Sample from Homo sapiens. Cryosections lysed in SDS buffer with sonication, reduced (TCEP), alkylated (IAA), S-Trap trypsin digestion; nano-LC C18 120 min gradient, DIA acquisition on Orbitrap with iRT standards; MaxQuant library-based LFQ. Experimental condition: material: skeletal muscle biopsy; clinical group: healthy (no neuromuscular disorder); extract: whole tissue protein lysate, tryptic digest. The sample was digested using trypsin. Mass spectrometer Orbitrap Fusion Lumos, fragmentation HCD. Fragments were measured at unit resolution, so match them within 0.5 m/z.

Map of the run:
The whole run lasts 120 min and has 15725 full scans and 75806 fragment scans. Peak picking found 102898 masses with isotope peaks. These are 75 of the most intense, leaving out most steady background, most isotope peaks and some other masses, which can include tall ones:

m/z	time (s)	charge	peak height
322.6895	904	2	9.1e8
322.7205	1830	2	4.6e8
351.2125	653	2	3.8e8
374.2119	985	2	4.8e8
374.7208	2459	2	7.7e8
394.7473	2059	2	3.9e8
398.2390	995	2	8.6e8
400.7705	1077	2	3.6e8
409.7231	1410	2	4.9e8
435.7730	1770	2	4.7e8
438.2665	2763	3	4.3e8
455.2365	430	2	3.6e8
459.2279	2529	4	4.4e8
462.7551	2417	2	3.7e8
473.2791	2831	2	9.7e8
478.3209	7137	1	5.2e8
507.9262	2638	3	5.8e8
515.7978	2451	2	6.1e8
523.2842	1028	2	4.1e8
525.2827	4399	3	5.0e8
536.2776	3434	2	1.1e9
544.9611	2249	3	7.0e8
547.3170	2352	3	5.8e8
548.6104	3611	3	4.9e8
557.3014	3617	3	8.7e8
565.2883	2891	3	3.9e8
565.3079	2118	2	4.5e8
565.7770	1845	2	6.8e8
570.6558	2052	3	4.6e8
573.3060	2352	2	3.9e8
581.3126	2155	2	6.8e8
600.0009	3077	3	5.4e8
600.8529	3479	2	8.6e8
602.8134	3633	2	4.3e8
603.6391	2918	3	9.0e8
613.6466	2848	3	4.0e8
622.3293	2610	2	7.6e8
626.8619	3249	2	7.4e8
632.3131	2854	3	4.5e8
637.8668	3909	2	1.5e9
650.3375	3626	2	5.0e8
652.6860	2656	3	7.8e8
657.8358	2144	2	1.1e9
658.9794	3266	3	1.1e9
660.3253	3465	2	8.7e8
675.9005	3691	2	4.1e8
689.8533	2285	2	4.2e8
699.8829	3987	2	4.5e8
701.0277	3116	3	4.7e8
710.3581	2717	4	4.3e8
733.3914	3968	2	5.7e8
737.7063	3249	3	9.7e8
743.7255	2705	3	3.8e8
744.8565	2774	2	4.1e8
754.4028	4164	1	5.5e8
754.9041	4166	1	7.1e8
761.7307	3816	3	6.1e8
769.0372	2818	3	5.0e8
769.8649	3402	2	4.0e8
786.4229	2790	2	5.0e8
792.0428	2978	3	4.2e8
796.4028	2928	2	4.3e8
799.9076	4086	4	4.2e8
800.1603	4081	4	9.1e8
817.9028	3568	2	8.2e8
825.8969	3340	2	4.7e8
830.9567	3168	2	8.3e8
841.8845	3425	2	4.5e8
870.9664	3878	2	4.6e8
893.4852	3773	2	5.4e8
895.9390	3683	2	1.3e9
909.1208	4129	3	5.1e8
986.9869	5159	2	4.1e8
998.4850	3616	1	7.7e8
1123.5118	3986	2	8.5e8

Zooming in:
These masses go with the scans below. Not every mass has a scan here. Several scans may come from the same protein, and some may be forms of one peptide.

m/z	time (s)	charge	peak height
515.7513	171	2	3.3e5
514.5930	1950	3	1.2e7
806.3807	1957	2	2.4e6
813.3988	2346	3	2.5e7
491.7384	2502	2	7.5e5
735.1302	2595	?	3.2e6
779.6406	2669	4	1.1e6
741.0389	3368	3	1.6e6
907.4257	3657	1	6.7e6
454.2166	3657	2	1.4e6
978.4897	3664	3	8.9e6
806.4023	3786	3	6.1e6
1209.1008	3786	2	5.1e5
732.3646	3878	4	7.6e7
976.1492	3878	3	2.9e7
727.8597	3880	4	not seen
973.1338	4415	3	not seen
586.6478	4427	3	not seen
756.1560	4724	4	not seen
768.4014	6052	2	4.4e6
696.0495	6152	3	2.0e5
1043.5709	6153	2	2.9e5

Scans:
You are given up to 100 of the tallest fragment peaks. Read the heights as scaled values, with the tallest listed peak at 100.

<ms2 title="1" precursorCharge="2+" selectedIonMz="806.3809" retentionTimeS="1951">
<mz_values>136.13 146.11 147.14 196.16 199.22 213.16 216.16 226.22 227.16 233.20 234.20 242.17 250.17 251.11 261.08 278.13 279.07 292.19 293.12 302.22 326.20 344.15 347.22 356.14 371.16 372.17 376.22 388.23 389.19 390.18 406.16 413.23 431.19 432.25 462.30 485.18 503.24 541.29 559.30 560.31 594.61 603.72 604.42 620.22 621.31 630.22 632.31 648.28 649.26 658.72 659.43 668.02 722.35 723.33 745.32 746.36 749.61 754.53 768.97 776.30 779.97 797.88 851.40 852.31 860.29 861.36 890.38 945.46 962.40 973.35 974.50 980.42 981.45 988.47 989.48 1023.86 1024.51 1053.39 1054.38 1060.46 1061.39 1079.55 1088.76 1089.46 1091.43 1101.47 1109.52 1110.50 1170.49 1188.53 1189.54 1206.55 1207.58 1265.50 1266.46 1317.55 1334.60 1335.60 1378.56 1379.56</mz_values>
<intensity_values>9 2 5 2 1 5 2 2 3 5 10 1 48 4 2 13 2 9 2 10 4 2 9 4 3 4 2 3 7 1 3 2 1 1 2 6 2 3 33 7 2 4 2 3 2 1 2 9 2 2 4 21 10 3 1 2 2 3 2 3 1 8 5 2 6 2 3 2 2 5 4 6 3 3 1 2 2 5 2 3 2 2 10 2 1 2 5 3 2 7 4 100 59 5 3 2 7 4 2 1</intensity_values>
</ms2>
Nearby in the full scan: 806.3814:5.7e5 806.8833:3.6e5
Suggested sequence: NYKPEEEYPDLSK (0.99)
From: Creatine kinase M-type (CKM, P06732)
Ions assigned: 1206.55: y10+ | 1207.58: y10+ isotope | 250.17: a2+ | 559.30: y5+ | 668.02: y11++ | 278.13: b2+ | 234.20: y2+ | 722.35: y6+ | 136.13: immonium Y | 347.22: y3+ | 560.31: y5+ isotope | 389.19: b3-NH3+ | 1334.60: y11+ | 1188.53: y10-H2O+ | 980.42: y8+ | 485.18: b4-H2O+ | 1265.50: b10+ | 1109.52: y9+ | 147.14: y1+ | 1053.39: b8+ | 851.40: y7+ | 1335.60: y11+ isotope | 723.33: y6+ isotope | 406.16: b3+ | 1266.46: b10+ isotope | 890.38: b7+ | 388.23: b3-H2O+ | 541.29: y5-H2O+ | 981.45: y8+ isotope | 1110.50: y9+ isotope | 462.30: y4+ | 1054.38: b8+ isotope | 216.16: y2-H2O+ | 1317.55: y11-NH3+ | 1378.56: b11+ | 852.31: y7+ isotope | 1379.56: b11+ isotope | 390.18: b3-NH3+ isotope

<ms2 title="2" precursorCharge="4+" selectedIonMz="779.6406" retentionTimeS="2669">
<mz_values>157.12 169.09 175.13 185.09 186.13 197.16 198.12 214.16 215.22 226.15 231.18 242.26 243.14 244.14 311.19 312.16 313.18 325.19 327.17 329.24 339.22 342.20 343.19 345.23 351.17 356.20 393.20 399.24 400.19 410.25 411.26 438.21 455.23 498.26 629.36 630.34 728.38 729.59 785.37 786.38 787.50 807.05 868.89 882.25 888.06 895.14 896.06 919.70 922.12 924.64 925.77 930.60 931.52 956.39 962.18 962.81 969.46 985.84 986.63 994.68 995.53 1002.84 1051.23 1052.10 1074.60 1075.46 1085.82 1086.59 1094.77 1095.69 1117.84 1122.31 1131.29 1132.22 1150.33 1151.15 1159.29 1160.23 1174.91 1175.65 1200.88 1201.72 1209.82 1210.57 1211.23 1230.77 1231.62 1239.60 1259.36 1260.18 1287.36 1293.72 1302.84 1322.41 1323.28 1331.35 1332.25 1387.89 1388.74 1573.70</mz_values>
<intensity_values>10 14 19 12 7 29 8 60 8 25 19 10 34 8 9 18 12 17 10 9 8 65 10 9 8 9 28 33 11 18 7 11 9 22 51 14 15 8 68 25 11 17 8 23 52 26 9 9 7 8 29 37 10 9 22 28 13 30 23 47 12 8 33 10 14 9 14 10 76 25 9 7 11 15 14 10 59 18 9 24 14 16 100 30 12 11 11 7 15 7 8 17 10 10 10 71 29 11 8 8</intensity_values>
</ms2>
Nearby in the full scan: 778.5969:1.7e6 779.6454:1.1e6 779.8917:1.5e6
Suggested sequence: VNQIGSVTESIQACKLAQSNGW(+15.99)GVMVSHR (0.98)
From: Beta-enolase (ENO3, P13929)
Ions assigned: 1209.82: y22++ | 1094.77: y20++ | 1331.35: y25++ | 785.37: y7+ | 342.20: b3+ | 214.16: b2+ | 1159.29: y21++ | 888.06: y25+++ | 629.36: y5+ | 994.68: y18++ | 930.60: y17++ | 399.24: y3+ | 1051.23: y19++ | 197.16: b2-NH3+ | 925.77: y26+++ | 393.20: y7++ | 895.14: y16++ | 786.38: y7+ isotope | 498.26: y4+ | 175.13: y1+ | 312.16: y2+ | 325.19: b3-NH3+ | 807.05: y22+++ | 728.38: y6+ | 1259.36: y23++ | 630.34: y5+ isotope | 969.46: y8-H2O+ | 1387.89: y26++ | 400.19: y3+ isotope | 1302.84: y24++ | 455.23: b4+ | 1239.60: b12-NH3+

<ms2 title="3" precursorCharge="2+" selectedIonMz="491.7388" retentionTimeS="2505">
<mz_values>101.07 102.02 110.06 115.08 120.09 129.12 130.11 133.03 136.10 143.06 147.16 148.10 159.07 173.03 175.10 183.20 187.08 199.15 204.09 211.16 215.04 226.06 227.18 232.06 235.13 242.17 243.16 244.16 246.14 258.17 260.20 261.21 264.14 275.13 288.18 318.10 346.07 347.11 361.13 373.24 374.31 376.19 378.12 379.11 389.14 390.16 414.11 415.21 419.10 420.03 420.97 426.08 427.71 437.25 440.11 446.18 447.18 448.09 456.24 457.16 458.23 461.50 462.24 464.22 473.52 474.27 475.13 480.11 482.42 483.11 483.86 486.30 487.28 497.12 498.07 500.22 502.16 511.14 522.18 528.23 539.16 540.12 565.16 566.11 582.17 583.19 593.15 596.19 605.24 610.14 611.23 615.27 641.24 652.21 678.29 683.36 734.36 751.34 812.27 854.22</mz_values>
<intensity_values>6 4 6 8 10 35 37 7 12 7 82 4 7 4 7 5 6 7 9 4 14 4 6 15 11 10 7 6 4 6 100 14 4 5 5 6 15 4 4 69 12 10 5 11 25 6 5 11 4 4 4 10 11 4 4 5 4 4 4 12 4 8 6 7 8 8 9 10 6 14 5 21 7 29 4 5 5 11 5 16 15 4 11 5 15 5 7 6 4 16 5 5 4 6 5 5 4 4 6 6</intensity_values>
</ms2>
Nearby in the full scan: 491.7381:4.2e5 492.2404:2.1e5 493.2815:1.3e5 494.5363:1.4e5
Suggested sequence: AC(+57.02)NC(+47.98)LLLK (0.90)
From: Beta-enolase (ENO3, P13929) (or a close relative)
Ions assigned: 260.20: y2+ | 147.16: y1+ | 373.24: y3+ | 130.11: y1-NH3+ | 129.12: y1-H2O+ | 497.12: b4+ | 486.30: y4+ | 610.14: b5+ | 582.17: a5+ | 232.06: b2+ | 346.07: b3+ | 374.31: y3+ isotope | 480.11: b4-NH3+ | 242.17: y2-H2O+ | 376.19: y6++ | 204.09: a2+ | 487.28: y4+ isotope | 593.15: b5-NH3+ | 318.10: a3+ | 611.23: b5+ isotope | 498.07: b4+ isotope | 751.34: y6+ | 734.36: y6-NH3+

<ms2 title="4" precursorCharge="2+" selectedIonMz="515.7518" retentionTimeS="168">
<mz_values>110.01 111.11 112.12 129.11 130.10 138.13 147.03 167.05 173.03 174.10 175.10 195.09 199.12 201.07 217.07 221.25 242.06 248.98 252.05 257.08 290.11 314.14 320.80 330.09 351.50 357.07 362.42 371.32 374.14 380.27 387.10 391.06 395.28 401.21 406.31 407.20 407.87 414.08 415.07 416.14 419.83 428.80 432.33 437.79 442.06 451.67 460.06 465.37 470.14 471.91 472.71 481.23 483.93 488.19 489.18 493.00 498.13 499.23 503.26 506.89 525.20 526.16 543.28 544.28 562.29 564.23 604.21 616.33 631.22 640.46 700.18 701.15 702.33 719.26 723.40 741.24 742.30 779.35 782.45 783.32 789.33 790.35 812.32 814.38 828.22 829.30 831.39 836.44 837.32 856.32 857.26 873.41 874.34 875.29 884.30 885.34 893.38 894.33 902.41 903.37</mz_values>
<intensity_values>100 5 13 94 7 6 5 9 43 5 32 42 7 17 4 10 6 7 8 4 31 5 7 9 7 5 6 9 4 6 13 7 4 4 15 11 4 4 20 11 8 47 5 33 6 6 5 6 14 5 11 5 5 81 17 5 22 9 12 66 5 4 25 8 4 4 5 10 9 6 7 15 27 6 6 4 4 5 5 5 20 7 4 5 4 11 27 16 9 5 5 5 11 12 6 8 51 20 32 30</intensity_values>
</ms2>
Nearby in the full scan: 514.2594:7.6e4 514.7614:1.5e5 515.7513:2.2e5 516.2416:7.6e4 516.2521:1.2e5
Suggested sequence: unassigned

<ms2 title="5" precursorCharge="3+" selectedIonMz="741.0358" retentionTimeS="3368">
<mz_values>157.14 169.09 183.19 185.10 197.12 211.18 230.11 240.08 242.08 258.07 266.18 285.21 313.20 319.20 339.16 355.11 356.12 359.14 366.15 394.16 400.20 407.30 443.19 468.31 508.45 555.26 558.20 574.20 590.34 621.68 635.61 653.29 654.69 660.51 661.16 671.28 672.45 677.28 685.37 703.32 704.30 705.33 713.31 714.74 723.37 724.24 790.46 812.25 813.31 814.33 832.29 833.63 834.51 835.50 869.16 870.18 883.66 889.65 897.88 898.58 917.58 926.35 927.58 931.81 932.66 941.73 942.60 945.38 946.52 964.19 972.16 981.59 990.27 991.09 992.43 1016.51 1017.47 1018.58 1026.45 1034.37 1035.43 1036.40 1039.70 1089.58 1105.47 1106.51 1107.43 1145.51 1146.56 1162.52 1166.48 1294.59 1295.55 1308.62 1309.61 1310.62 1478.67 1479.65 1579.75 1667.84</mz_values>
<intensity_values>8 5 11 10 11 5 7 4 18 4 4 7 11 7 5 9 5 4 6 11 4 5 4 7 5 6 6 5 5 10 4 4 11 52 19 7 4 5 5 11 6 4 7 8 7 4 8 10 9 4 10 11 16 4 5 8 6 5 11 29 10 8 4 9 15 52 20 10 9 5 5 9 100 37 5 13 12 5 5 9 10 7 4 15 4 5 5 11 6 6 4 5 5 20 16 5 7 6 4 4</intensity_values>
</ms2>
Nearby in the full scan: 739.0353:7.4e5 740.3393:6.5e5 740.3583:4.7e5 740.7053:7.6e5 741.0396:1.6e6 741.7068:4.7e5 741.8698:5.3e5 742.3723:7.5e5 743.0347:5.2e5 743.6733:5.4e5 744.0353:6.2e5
Suggested sequence: no peptide assigned

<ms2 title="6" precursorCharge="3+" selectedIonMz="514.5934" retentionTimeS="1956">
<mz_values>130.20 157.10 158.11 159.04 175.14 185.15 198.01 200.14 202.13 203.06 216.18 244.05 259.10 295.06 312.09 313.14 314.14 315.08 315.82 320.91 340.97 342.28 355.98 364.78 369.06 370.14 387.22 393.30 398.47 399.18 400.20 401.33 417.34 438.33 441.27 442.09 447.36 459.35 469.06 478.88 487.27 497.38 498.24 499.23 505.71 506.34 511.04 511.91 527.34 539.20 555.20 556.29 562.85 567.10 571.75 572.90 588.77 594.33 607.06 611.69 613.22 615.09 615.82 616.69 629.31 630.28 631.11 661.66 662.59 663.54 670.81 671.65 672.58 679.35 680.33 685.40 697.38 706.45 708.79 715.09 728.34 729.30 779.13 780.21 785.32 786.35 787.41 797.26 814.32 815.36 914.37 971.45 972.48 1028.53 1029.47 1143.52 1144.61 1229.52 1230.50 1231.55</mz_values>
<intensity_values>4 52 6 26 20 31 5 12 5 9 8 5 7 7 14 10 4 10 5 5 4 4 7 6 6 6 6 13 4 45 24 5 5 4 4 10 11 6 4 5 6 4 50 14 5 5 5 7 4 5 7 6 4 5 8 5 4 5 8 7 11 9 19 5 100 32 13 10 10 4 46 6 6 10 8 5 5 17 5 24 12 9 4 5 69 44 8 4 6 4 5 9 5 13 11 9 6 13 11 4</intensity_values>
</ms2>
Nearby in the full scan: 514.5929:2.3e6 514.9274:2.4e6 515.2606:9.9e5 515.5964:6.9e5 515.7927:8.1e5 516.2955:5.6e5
Against scan 2, this peptide measures about 1573.77 Da lighter. Recurring here: scan 2's y1+, y2+, y3+, y4+, y5+, y6+, y7+ and y7++.
Suggested sequence: LAQSNGWGVMVSHR (0.99)
From: Beta-enolase (ENO3, P13929)
Ions assigned: 629.31: y5+ | 785.32: y7+ | 157.10: a2+ or y1-H2O+ | 498.24: y4+ | 670.81: y12-H2O++ or y12-NH3++ | 399.18: y3+ | 786.35: y7+ isotope | 630.28: y5+ isotope | 185.15: b2+ | 159.04: immonium W | 715.09: y13++ | 175.14: y1+ | 499.23: y4+ isotope | 312.09: y2+ | 1229.52: y11+ | 393.30: y7++ | 1028.53: y9+ | 728.34: y6+ | 200.14: y3++ | 1029.47: y9+ isotope | 315.08: y5++ | 679.35: y12++ | 971.45: y8+ | 1143.52: b11+ | 571.75: y10++ | 1144.61: b11+ isotope | 814.32: b8+ | 972.48: y8+ isotope | 815.36: b8+ isotope

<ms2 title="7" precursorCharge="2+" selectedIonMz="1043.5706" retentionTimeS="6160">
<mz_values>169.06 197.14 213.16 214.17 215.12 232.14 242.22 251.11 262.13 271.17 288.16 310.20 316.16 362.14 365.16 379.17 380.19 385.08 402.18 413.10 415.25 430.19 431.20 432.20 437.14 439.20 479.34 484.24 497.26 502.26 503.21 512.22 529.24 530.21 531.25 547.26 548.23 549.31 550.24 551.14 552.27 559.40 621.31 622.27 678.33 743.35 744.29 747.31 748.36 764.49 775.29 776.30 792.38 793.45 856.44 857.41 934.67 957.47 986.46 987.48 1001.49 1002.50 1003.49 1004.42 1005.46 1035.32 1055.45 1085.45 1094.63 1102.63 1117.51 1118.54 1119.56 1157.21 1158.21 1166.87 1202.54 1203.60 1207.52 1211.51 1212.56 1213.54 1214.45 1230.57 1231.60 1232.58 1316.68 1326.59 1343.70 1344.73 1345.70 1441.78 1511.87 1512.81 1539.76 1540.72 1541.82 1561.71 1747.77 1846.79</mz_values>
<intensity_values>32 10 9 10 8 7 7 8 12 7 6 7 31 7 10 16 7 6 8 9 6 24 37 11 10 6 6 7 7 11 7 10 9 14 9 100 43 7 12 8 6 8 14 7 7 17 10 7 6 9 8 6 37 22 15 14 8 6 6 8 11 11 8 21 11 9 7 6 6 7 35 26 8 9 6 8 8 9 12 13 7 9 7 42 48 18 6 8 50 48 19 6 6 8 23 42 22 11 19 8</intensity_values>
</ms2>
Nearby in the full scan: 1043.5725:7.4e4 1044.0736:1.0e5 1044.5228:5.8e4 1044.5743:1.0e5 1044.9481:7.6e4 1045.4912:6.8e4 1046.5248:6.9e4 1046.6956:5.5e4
Suggested sequence: HIADLAGNPDLILPVPAFNV (0.99)
From: Beta-enolase (ENO3, P13929)
Ions assigned: 547.26: y5+ | 1343.70: b13+ | 1344.73: b13+ isotope | 548.23: y5+ isotope | 1230.57: b12+ | 792.38: b8+ | 1117.51: b11+ | 1118.54: b11+ isotope | 1539.76: b15+ | 793.45: b8+ isotope | 1004.42: b10+ | 743.35: y7+ | 379.17: y3+ | 856.44: y8+ | 621.31: b6+ | 530.21: y5-NH3+ | 550.24: b5+ | 1005.46: b10+ isotope | 437.14: b4+ | 744.29: y7+ isotope | 529.24: y5-H2O+ | 1213.54: b12-NH3+ | 987.48: b10-NH3+ | 775.29: b8-NH3+ | 251.11: b2+ | 1326.59: b13-NH3+ | 1202.54: a12+ | 678.33: b7+ | 1214.45: b12-NH3+ isotope | 232.14: y2+ | 622.27: b6+ isotope | 362.14: y3-NH3+ | 1511.87: a15+ | 986.46: b10-H2O+

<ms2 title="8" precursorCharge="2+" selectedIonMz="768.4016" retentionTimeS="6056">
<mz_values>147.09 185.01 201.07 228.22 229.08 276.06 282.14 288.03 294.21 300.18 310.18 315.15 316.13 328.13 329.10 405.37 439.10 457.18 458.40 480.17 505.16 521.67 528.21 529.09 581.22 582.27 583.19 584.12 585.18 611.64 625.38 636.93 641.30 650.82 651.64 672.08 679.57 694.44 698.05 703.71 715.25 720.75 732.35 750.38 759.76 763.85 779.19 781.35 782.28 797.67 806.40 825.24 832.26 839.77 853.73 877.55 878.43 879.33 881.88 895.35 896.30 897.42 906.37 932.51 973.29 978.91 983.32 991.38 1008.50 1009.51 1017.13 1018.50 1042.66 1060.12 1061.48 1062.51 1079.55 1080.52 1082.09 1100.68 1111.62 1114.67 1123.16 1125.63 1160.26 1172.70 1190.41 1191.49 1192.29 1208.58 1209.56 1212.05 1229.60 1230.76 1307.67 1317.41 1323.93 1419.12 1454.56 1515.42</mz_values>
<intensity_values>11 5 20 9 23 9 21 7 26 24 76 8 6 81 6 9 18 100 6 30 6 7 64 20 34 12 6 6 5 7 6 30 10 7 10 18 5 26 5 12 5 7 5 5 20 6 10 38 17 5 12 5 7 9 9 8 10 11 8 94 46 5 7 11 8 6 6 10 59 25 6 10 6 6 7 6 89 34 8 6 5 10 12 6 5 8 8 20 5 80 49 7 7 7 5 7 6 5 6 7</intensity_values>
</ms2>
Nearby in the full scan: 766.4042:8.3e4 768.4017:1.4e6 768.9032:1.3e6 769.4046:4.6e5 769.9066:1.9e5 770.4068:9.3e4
Suggested sequence: (+27.99)-LSVEALNSLTGEFK (0.90)
From: Creatine kinase M-type (CKM, P06732)
Ions assigned: 457.18: b4+ | 895.35: y8+ | 1079.55: y10+ | 328.13: b3+ | 1208.58: y11+ | 310.18: b3-H2O+ | 528.21: b5+ | 1008.50: y9+ | 1209.56: y11+ isotope | 896.30: y8+ isotope | 781.35: y7+ | 581.22: y5+ | 1080.52: y10+ isotope | 480.17: y4+ | 694.44: y6+ | 294.21: y2+ | 1009.51: y9+ isotope | 300.18: a3+ | 229.08: b2+ | 1191.49: y11-NH3+ | 529.09: b5+ isotope | 201.07: a2+ | 439.10: b4-H2O+ | 782.28: y7+ isotope | 582.27: y5+ isotope | 147.09: y1+ | 991.38: y9-NH3+ | 878.43: y8-NH3+ | 641.30: b6+ | 276.06: y2-H2O+ | 1061.48: y10-H2O+ | 1307.67: y12+

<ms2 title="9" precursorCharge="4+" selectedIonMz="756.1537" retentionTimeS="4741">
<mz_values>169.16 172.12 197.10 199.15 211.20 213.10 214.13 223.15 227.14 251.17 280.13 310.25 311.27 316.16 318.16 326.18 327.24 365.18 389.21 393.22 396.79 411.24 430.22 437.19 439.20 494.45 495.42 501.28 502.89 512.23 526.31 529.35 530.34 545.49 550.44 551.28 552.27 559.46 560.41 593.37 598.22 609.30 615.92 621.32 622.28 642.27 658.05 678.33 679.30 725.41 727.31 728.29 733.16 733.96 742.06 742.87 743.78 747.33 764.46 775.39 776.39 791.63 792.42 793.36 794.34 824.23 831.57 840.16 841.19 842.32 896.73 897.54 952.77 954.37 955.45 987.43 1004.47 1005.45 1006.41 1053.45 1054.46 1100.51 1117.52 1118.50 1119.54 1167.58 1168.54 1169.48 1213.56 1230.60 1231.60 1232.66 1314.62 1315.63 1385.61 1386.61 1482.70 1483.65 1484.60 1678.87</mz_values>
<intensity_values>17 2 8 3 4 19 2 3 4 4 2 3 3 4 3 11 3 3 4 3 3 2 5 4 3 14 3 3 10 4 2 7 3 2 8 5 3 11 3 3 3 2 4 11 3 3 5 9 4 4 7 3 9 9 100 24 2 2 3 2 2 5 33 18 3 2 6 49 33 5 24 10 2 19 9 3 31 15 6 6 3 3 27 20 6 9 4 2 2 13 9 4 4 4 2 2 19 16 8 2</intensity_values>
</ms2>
Compared with scan 7, this peptide measures about 935.46 Da heavier. Shared peaks include scan 7's b2+, b4+, b6+, b7+, b8+, b10+, b11+ and b12+. Moved by the same mass: scan 7's y2+ to 1167.58 (y12+ here), y3+ to 1314.62 (y13+ here), y5+ to 1482.70 (y15+ here), y7+ to 1678.87 (y17+ here).
Suggested sequence: HIADLAGNPDLILPVPAFNVINGGSHAGNK (0.99)
From: Beta-enolase (ENO3, P13929)
Ions assigned: 742.06: y15++ | 840.16: y17++ | 792.42: b8+ | 1004.47: b10+ | 1117.52: b11+ | 896.73: y18++ | 1118.50: b11+ isotope | 1482.70: y15+ | 954.37: y10+ | 793.36: b8+ isotope | 1483.65: y15+ isotope | 1005.45: b10+ isotope | 1230.60: b12+ | 559.46: b11++ | 621.32: b6+ | 502.89: b10++ | 955.45: y10+ isotope | 1167.58: y12+ | 1231.60: b12+ isotope | 678.33: b7+ | 550.44: b11-H2O++ or b5+ | 727.31: y8+ | 1053.45: y11+ | 1168.54: y12+ isotope | 1314.62: y13+ | 615.92: b12++ | 389.21: y4+ | 679.30: b7+ isotope | 251.17: b2+ | 1315.63: y13+ isotope | 437.19: b4+ | 622.28: b6+ isotope | 728.29: y8+ isotope | 318.16: y3+ | 987.43: b10-NH3+ | 311.27: b6++ | 396.79: b8++ | 223.15: a2+ | 1100.51: b11-NH3+ | 1054.46: y11+ isotope | 526.31: y5+ | 1213.56: b12-NH3+ | 1385.61: y14+ | 1678.87: y17+

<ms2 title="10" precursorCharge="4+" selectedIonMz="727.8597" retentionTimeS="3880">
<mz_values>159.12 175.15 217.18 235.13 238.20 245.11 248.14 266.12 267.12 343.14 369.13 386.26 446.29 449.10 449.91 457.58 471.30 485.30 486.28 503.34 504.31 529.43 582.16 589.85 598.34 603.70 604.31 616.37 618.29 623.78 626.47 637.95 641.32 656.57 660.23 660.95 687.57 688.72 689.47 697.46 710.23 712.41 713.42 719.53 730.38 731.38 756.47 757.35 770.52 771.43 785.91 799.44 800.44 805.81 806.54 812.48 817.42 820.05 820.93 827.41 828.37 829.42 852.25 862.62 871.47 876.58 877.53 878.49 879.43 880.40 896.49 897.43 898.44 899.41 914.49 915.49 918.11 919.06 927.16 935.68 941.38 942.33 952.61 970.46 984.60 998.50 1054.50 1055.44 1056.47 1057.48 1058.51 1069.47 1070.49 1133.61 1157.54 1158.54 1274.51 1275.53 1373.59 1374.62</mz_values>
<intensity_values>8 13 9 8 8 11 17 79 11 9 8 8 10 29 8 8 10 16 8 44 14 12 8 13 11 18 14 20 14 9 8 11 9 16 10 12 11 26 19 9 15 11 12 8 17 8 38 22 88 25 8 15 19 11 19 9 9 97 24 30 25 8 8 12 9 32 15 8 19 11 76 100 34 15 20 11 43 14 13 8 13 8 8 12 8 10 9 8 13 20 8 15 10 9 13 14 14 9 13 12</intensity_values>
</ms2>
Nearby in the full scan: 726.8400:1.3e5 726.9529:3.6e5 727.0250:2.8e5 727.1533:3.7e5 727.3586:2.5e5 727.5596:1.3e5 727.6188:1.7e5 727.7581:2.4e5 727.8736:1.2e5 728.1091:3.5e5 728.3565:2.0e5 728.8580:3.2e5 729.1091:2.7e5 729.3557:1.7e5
Suggested sequence: no reliable match

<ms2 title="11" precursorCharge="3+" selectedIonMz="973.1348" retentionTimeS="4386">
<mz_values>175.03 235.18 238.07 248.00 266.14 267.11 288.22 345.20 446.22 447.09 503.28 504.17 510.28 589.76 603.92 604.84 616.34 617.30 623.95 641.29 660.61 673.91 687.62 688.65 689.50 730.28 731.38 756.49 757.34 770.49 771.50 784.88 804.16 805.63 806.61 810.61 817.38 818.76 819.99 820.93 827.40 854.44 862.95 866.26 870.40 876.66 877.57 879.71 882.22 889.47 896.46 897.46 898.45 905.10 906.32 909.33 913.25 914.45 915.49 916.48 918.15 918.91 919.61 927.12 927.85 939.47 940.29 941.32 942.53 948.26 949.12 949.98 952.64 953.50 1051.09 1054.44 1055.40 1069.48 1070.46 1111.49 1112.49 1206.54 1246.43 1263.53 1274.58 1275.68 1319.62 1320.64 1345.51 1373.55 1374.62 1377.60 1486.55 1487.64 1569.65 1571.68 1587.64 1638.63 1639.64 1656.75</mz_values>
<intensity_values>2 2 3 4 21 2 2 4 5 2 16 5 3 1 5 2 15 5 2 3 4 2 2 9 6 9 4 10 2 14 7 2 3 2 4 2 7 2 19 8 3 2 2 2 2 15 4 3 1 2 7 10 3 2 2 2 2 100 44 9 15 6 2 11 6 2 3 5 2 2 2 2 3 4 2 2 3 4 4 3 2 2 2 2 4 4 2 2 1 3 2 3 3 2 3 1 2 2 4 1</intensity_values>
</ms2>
Suggested sequence: AGHPFMWNQHLGYVLTC(+47.98)PSNLGTGLR (0.90)
From: Creatine kinase M-type (CKM, P06732)
Ions assigned: 914.45: y9+ | 915.49: y9+ isotope | 266.14: b3+ | 819.99: b14++ | 503.28: y5+ | 616.34: y6+ | 918.15: b16-H2O++ | 876.66: b15++ | 770.49: b13++ | 927.12: b16++ | 897.46: y9-NH3+ | 688.65: b12++ | 730.28: y7+ | 896.46: y9-H2O+ | 817.38: y8+ | 504.17: y5+ isotope | 446.22: y4+ | 941.32: b8+ | 603.92: b10++ | 617.30: y6+ isotope | 731.38: y7+ isotope | 1069.48: b9+ | 345.20: y3+ | 248.00: b3-H2O+ | 898.45: y9-NH3+ isotope | 827.40: b7+ | 238.07: a3+ | 510.28: b5+ | 641.29: b6+ | 1206.54: b10+ | 1319.62: b11+ | 1638.63: b14+ | 175.03: y1+ | 447.09: y4+ isotope | 1320.64: b11+ isotope

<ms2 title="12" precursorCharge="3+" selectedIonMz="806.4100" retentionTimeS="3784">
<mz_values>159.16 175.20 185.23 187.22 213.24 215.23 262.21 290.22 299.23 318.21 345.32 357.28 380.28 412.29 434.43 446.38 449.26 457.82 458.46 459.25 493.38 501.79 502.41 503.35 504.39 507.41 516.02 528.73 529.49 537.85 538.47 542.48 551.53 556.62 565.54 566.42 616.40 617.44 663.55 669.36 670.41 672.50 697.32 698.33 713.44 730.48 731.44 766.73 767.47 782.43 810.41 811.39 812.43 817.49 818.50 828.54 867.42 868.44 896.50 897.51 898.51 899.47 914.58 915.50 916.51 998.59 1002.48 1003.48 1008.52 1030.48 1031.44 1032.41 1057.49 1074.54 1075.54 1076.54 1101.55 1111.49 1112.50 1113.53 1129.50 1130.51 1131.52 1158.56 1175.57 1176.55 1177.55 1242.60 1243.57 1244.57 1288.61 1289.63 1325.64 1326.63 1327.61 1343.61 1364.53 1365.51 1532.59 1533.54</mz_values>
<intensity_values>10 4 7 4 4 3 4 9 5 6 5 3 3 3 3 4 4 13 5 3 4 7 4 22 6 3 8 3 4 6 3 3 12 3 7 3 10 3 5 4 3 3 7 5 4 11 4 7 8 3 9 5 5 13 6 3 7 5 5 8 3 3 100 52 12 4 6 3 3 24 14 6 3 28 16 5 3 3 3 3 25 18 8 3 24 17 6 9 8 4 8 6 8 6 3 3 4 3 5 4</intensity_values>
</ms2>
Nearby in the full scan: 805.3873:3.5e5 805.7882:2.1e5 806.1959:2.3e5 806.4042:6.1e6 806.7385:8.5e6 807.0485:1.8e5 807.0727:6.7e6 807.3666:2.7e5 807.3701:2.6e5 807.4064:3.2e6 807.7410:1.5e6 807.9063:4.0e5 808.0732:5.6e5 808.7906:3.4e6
Compared with scan 11, the neutral mass is about 500.17 Da lighter. Recurring here: scan 11's y1+, y3+, y4+, y5+, y6+, y7+, y8+ and y9+.
Suggested sequence: MWNQHLGYVLTC(+57.02)PSNLGTGLR (0.90)
From: Creatine kinase M-type (CKM, P06732)
Ions assigned: 914.58: y9+ | 915.50: y9+ isotope | 1074.54: y10+ | 1129.50: b9+ | 1030.48: b8+ | 1175.57: y11+ | 503.35: y5+ | 1130.51: b9+ isotope | 1176.55: y11+ isotope | 1075.54: y10+ isotope | 1031.44: b8+ isotope | 817.49: y8+ | 457.82: y9++ | 730.48: y7+ | 616.40: y6+ | 159.16: immonium W | 810.41: b6+ | 1242.60: b10+ | 290.22: a2+ | 516.02: b8++ | 1325.64: b11-H2O+ | 897.51: y9-NH3+ | 1288.61: y12+ | 1243.57: b10+ isotope | 867.42: b7+ | 697.32: b5+ | 537.85: y10++ | 818.50: y8+ isotope | 318.21: b2+ | 504.39: y5+ isotope | 1289.63: y12+ isotope | 811.39: b6+ isotope | 345.32: y3+ | 896.50: y9-H2O+ | 731.44: y7+ isotope | 713.44: y7-NH3+ | 175.20: y1+ | 669.36: a5+ | 446.38: y4+ | 898.51: y9-NH3+ isotope | 617.44: y6+ isotope | 1112.50: b9-NH3+ | 1111.49: b9-H2O+ | 672.50: b11++ | 782.43: a6+ | 1343.61: b11+ | 1113.53: b9-NH3+ isotope

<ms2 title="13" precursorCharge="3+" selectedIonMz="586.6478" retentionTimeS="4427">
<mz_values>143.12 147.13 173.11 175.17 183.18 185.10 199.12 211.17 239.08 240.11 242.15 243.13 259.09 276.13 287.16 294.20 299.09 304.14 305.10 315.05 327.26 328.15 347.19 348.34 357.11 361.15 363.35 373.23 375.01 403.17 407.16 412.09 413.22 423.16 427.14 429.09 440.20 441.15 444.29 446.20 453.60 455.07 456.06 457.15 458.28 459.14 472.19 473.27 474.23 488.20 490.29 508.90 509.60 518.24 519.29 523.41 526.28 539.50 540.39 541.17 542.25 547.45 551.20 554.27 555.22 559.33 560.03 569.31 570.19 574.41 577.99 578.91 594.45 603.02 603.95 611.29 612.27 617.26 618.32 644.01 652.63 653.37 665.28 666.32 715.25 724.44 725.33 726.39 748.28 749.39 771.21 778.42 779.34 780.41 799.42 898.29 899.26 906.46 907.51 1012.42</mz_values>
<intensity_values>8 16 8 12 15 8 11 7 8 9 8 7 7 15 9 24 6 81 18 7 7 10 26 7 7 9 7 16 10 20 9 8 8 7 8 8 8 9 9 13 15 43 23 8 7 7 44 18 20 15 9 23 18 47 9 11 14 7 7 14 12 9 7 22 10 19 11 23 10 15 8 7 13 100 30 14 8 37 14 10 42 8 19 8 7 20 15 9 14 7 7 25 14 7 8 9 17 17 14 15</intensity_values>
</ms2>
Suggested sequence: RFC(+47.98)VGLQKIEEIFK (0.90)
From: Creatine kinase M-type (CKM, P06732)
Ions assigned: 603.02: y10++ | 304.14: b2+ | 518.24: y8++ | 455.07: b3+ | 652.63: y11++ | 778.42: y6+ | 294.20: y2+ | 554.27: b4+ | 665.28: y5+ | 906.46: y7+ | 147.13: y1+ | 574.41: y9++ | 276.13: a2+ or y2-H2O+ | 611.29: b5+ | 779.34: y6+ isotope | 555.22: b4+ isotope | 287.16: b2-NH3+ | 407.16: y3+ | 547.45: b9++ | 666.32: y5+ isotope

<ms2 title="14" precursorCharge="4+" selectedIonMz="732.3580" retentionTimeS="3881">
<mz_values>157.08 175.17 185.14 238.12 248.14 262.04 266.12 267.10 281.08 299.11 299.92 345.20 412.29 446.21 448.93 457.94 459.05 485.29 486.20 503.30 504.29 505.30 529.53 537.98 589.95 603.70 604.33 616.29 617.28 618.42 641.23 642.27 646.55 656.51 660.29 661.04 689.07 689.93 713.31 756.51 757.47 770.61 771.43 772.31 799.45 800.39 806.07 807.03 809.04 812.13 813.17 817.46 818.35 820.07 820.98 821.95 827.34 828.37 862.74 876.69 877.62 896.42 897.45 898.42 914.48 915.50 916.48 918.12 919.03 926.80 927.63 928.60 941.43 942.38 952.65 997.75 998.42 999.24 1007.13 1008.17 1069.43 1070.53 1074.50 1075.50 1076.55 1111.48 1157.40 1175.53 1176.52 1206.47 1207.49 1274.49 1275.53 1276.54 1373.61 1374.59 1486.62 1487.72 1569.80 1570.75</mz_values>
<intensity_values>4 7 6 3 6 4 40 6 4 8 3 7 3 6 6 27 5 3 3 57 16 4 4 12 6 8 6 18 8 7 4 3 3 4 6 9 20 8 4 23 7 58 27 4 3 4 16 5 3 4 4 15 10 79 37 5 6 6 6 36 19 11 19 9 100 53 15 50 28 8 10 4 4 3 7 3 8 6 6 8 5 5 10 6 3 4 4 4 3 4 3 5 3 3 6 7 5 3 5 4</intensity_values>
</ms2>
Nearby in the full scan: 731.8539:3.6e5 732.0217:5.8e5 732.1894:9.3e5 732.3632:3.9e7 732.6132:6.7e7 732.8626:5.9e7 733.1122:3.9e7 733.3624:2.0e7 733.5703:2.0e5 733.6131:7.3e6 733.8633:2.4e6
Compared with scan 11, this peptide measures about 9.02 Da heavier. Recurring here: that scan's b15++, y1+, y3+, y4+, y5+, y6+, y8+ and y9+.
Suggested sequence: AGHPFMWNQHLGYVLTC(+57.02)PSNLGTGLR (0.90)
From: Creatine kinase M-type (CKM, P06732)
Ions assigned: 914.48: y9+ | 820.07: b14++ | 770.61: b13++ | 503.30: y5+ | 915.50: y9+ isotope | 918.12: b25+++ or b16-H2O++ | 266.12: b3+ | 876.69: b15++ | 457.94: y9++ | 689.07: b12++ | 897.45: y9-NH3+ | 616.29: y6+ | 504.29: y5+ isotope | 817.46: y8+ | 537.98: y10++ | 896.42: y9-H2O+ | 1074.50: y10+ | 898.42: y9-NH3+ isotope | 617.28: y6+ isotope | 345.20: y3+ | 175.17: y1+ | 1007.13: b17++ | 827.34: b7+ | 248.14: b3-H2O+ | 660.29: b11++ | 446.21: y4+ | 1075.50: y10+ isotope | 1069.43: b9+ | 1175.53: y11+ | 157.08: y1-H2O+ | 941.43: b8+ | 641.23: b6+ | 1206.47: b10+ | 1207.49: b10+ isotope | 486.20: y5-NH3+ | 942.38: b8+ isotope | 238.12: a3+ | 485.29: y5-H2O+ | 1176.52: y11+ isotope

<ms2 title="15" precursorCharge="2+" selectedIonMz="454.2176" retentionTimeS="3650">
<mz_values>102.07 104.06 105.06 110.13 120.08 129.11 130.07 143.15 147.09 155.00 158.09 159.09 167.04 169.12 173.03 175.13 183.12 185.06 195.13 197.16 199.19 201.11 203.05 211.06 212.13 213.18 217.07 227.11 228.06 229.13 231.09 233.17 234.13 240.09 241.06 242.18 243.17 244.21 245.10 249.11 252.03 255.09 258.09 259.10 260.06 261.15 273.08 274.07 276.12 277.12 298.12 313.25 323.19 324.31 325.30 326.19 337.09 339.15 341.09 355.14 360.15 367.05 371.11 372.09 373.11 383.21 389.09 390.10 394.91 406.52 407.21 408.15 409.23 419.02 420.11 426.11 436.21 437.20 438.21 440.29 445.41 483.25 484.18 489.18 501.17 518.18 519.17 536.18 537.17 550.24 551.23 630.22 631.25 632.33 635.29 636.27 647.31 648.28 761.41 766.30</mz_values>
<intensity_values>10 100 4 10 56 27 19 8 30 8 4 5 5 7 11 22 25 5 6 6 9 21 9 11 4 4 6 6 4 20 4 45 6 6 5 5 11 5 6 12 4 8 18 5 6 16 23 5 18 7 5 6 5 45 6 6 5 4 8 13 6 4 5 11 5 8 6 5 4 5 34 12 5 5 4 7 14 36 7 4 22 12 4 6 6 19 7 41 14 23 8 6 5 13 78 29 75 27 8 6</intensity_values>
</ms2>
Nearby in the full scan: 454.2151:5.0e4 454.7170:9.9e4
Suggested sequence: (+27.99)-LMVEMEK (0.85)
From: Creatine kinase M-type (CKM, P06732)
Ions assigned: 104.06: immonium M | 635.29: y5+ | 536.18: y4+ | 407.21: y3+ | 147.09: y1+ | 636.27: y5+ isotope | 129.11: y1-H2O+ | 273.08: b2+ | 445.41: precursor-H2O++ | 518.18: y4-H2O+ | 276.12: y2+ | 258.09: y2-H2O+ | 537.17: y4+ isotope | 632.33: b5+ | 483.25: b4-H2O+ | 408.15: y3+ isotope | 372.09: b3+ | 255.09: b2-H2O+ | 766.30: y6+ | 245.10: a2+ | 501.17: b4+ | 484.18: b4-H2O+ isotope

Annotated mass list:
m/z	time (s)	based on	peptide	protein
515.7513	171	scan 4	unknown	-
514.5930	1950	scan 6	LAQSNGWGVMVSHR	ENO3
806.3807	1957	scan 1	NYKPEEEYPDLSK	CKM
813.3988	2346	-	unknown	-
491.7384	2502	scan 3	AC(+57.02)NC(+47.98)LLLK	ENO3 (or a close relative)
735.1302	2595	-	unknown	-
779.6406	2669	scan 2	VNQIGSVTESIQACKLAQSNGW(+15.99)GVMVSHR	ENO3
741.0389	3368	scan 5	unknown	-
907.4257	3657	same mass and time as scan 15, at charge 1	(+27.99)-LMVEMEK	CKM
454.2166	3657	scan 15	(+27.99)-LMVEMEK	CKM
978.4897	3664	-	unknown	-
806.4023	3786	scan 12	MWNQHLGYVLTC(+57.02)PSNLGTGLR	CKM
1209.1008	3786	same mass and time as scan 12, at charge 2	MWNQHLGYVLTC(+57.02)PSNLGTGLR	CKM
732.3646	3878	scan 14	AGHPFMWNQHLGYVLTC(+57.02)PSNLGTGLR	CKM
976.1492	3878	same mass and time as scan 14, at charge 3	AGHPFMWNQHLGYVLTC(+57.02)PSNLGTGLR	CKM
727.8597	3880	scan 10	unknown	-
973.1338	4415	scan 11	AGHPFMWNQHLGYVLTC(+47.98)PSNLGTGLR	CKM
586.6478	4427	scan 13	RFC(+47.98)VGLQKIEEIFK	CKM
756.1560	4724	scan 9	HIADLAGNPDLILPVPAFNVINGGSHAGNK	ENO3
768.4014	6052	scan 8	(+27.99)-LSVEALNSLTGEFK	CKM
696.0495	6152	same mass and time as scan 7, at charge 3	HIADLAGNPDLILPVPAFNV	ENO3
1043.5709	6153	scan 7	HIADLAGNPDLILPVPAFNV	ENO3

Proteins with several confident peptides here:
- Scans 1, 8, 11, 12, 13, 14 and 15: 6 peptides of Creatine kinase M-type (CKM, P06732). These scans cover residues 13-25, 157-170, 252-265, 267-292 and 359-365 of its 381 residues.
- Scans 2, 3, 6, 7 and 9: 5 peptides of Beta-enolase (ENO3, P13929). These scans cover residues 133-162 and 336-372 of its 434 residues. 1 of the peptides could also come from a close relative.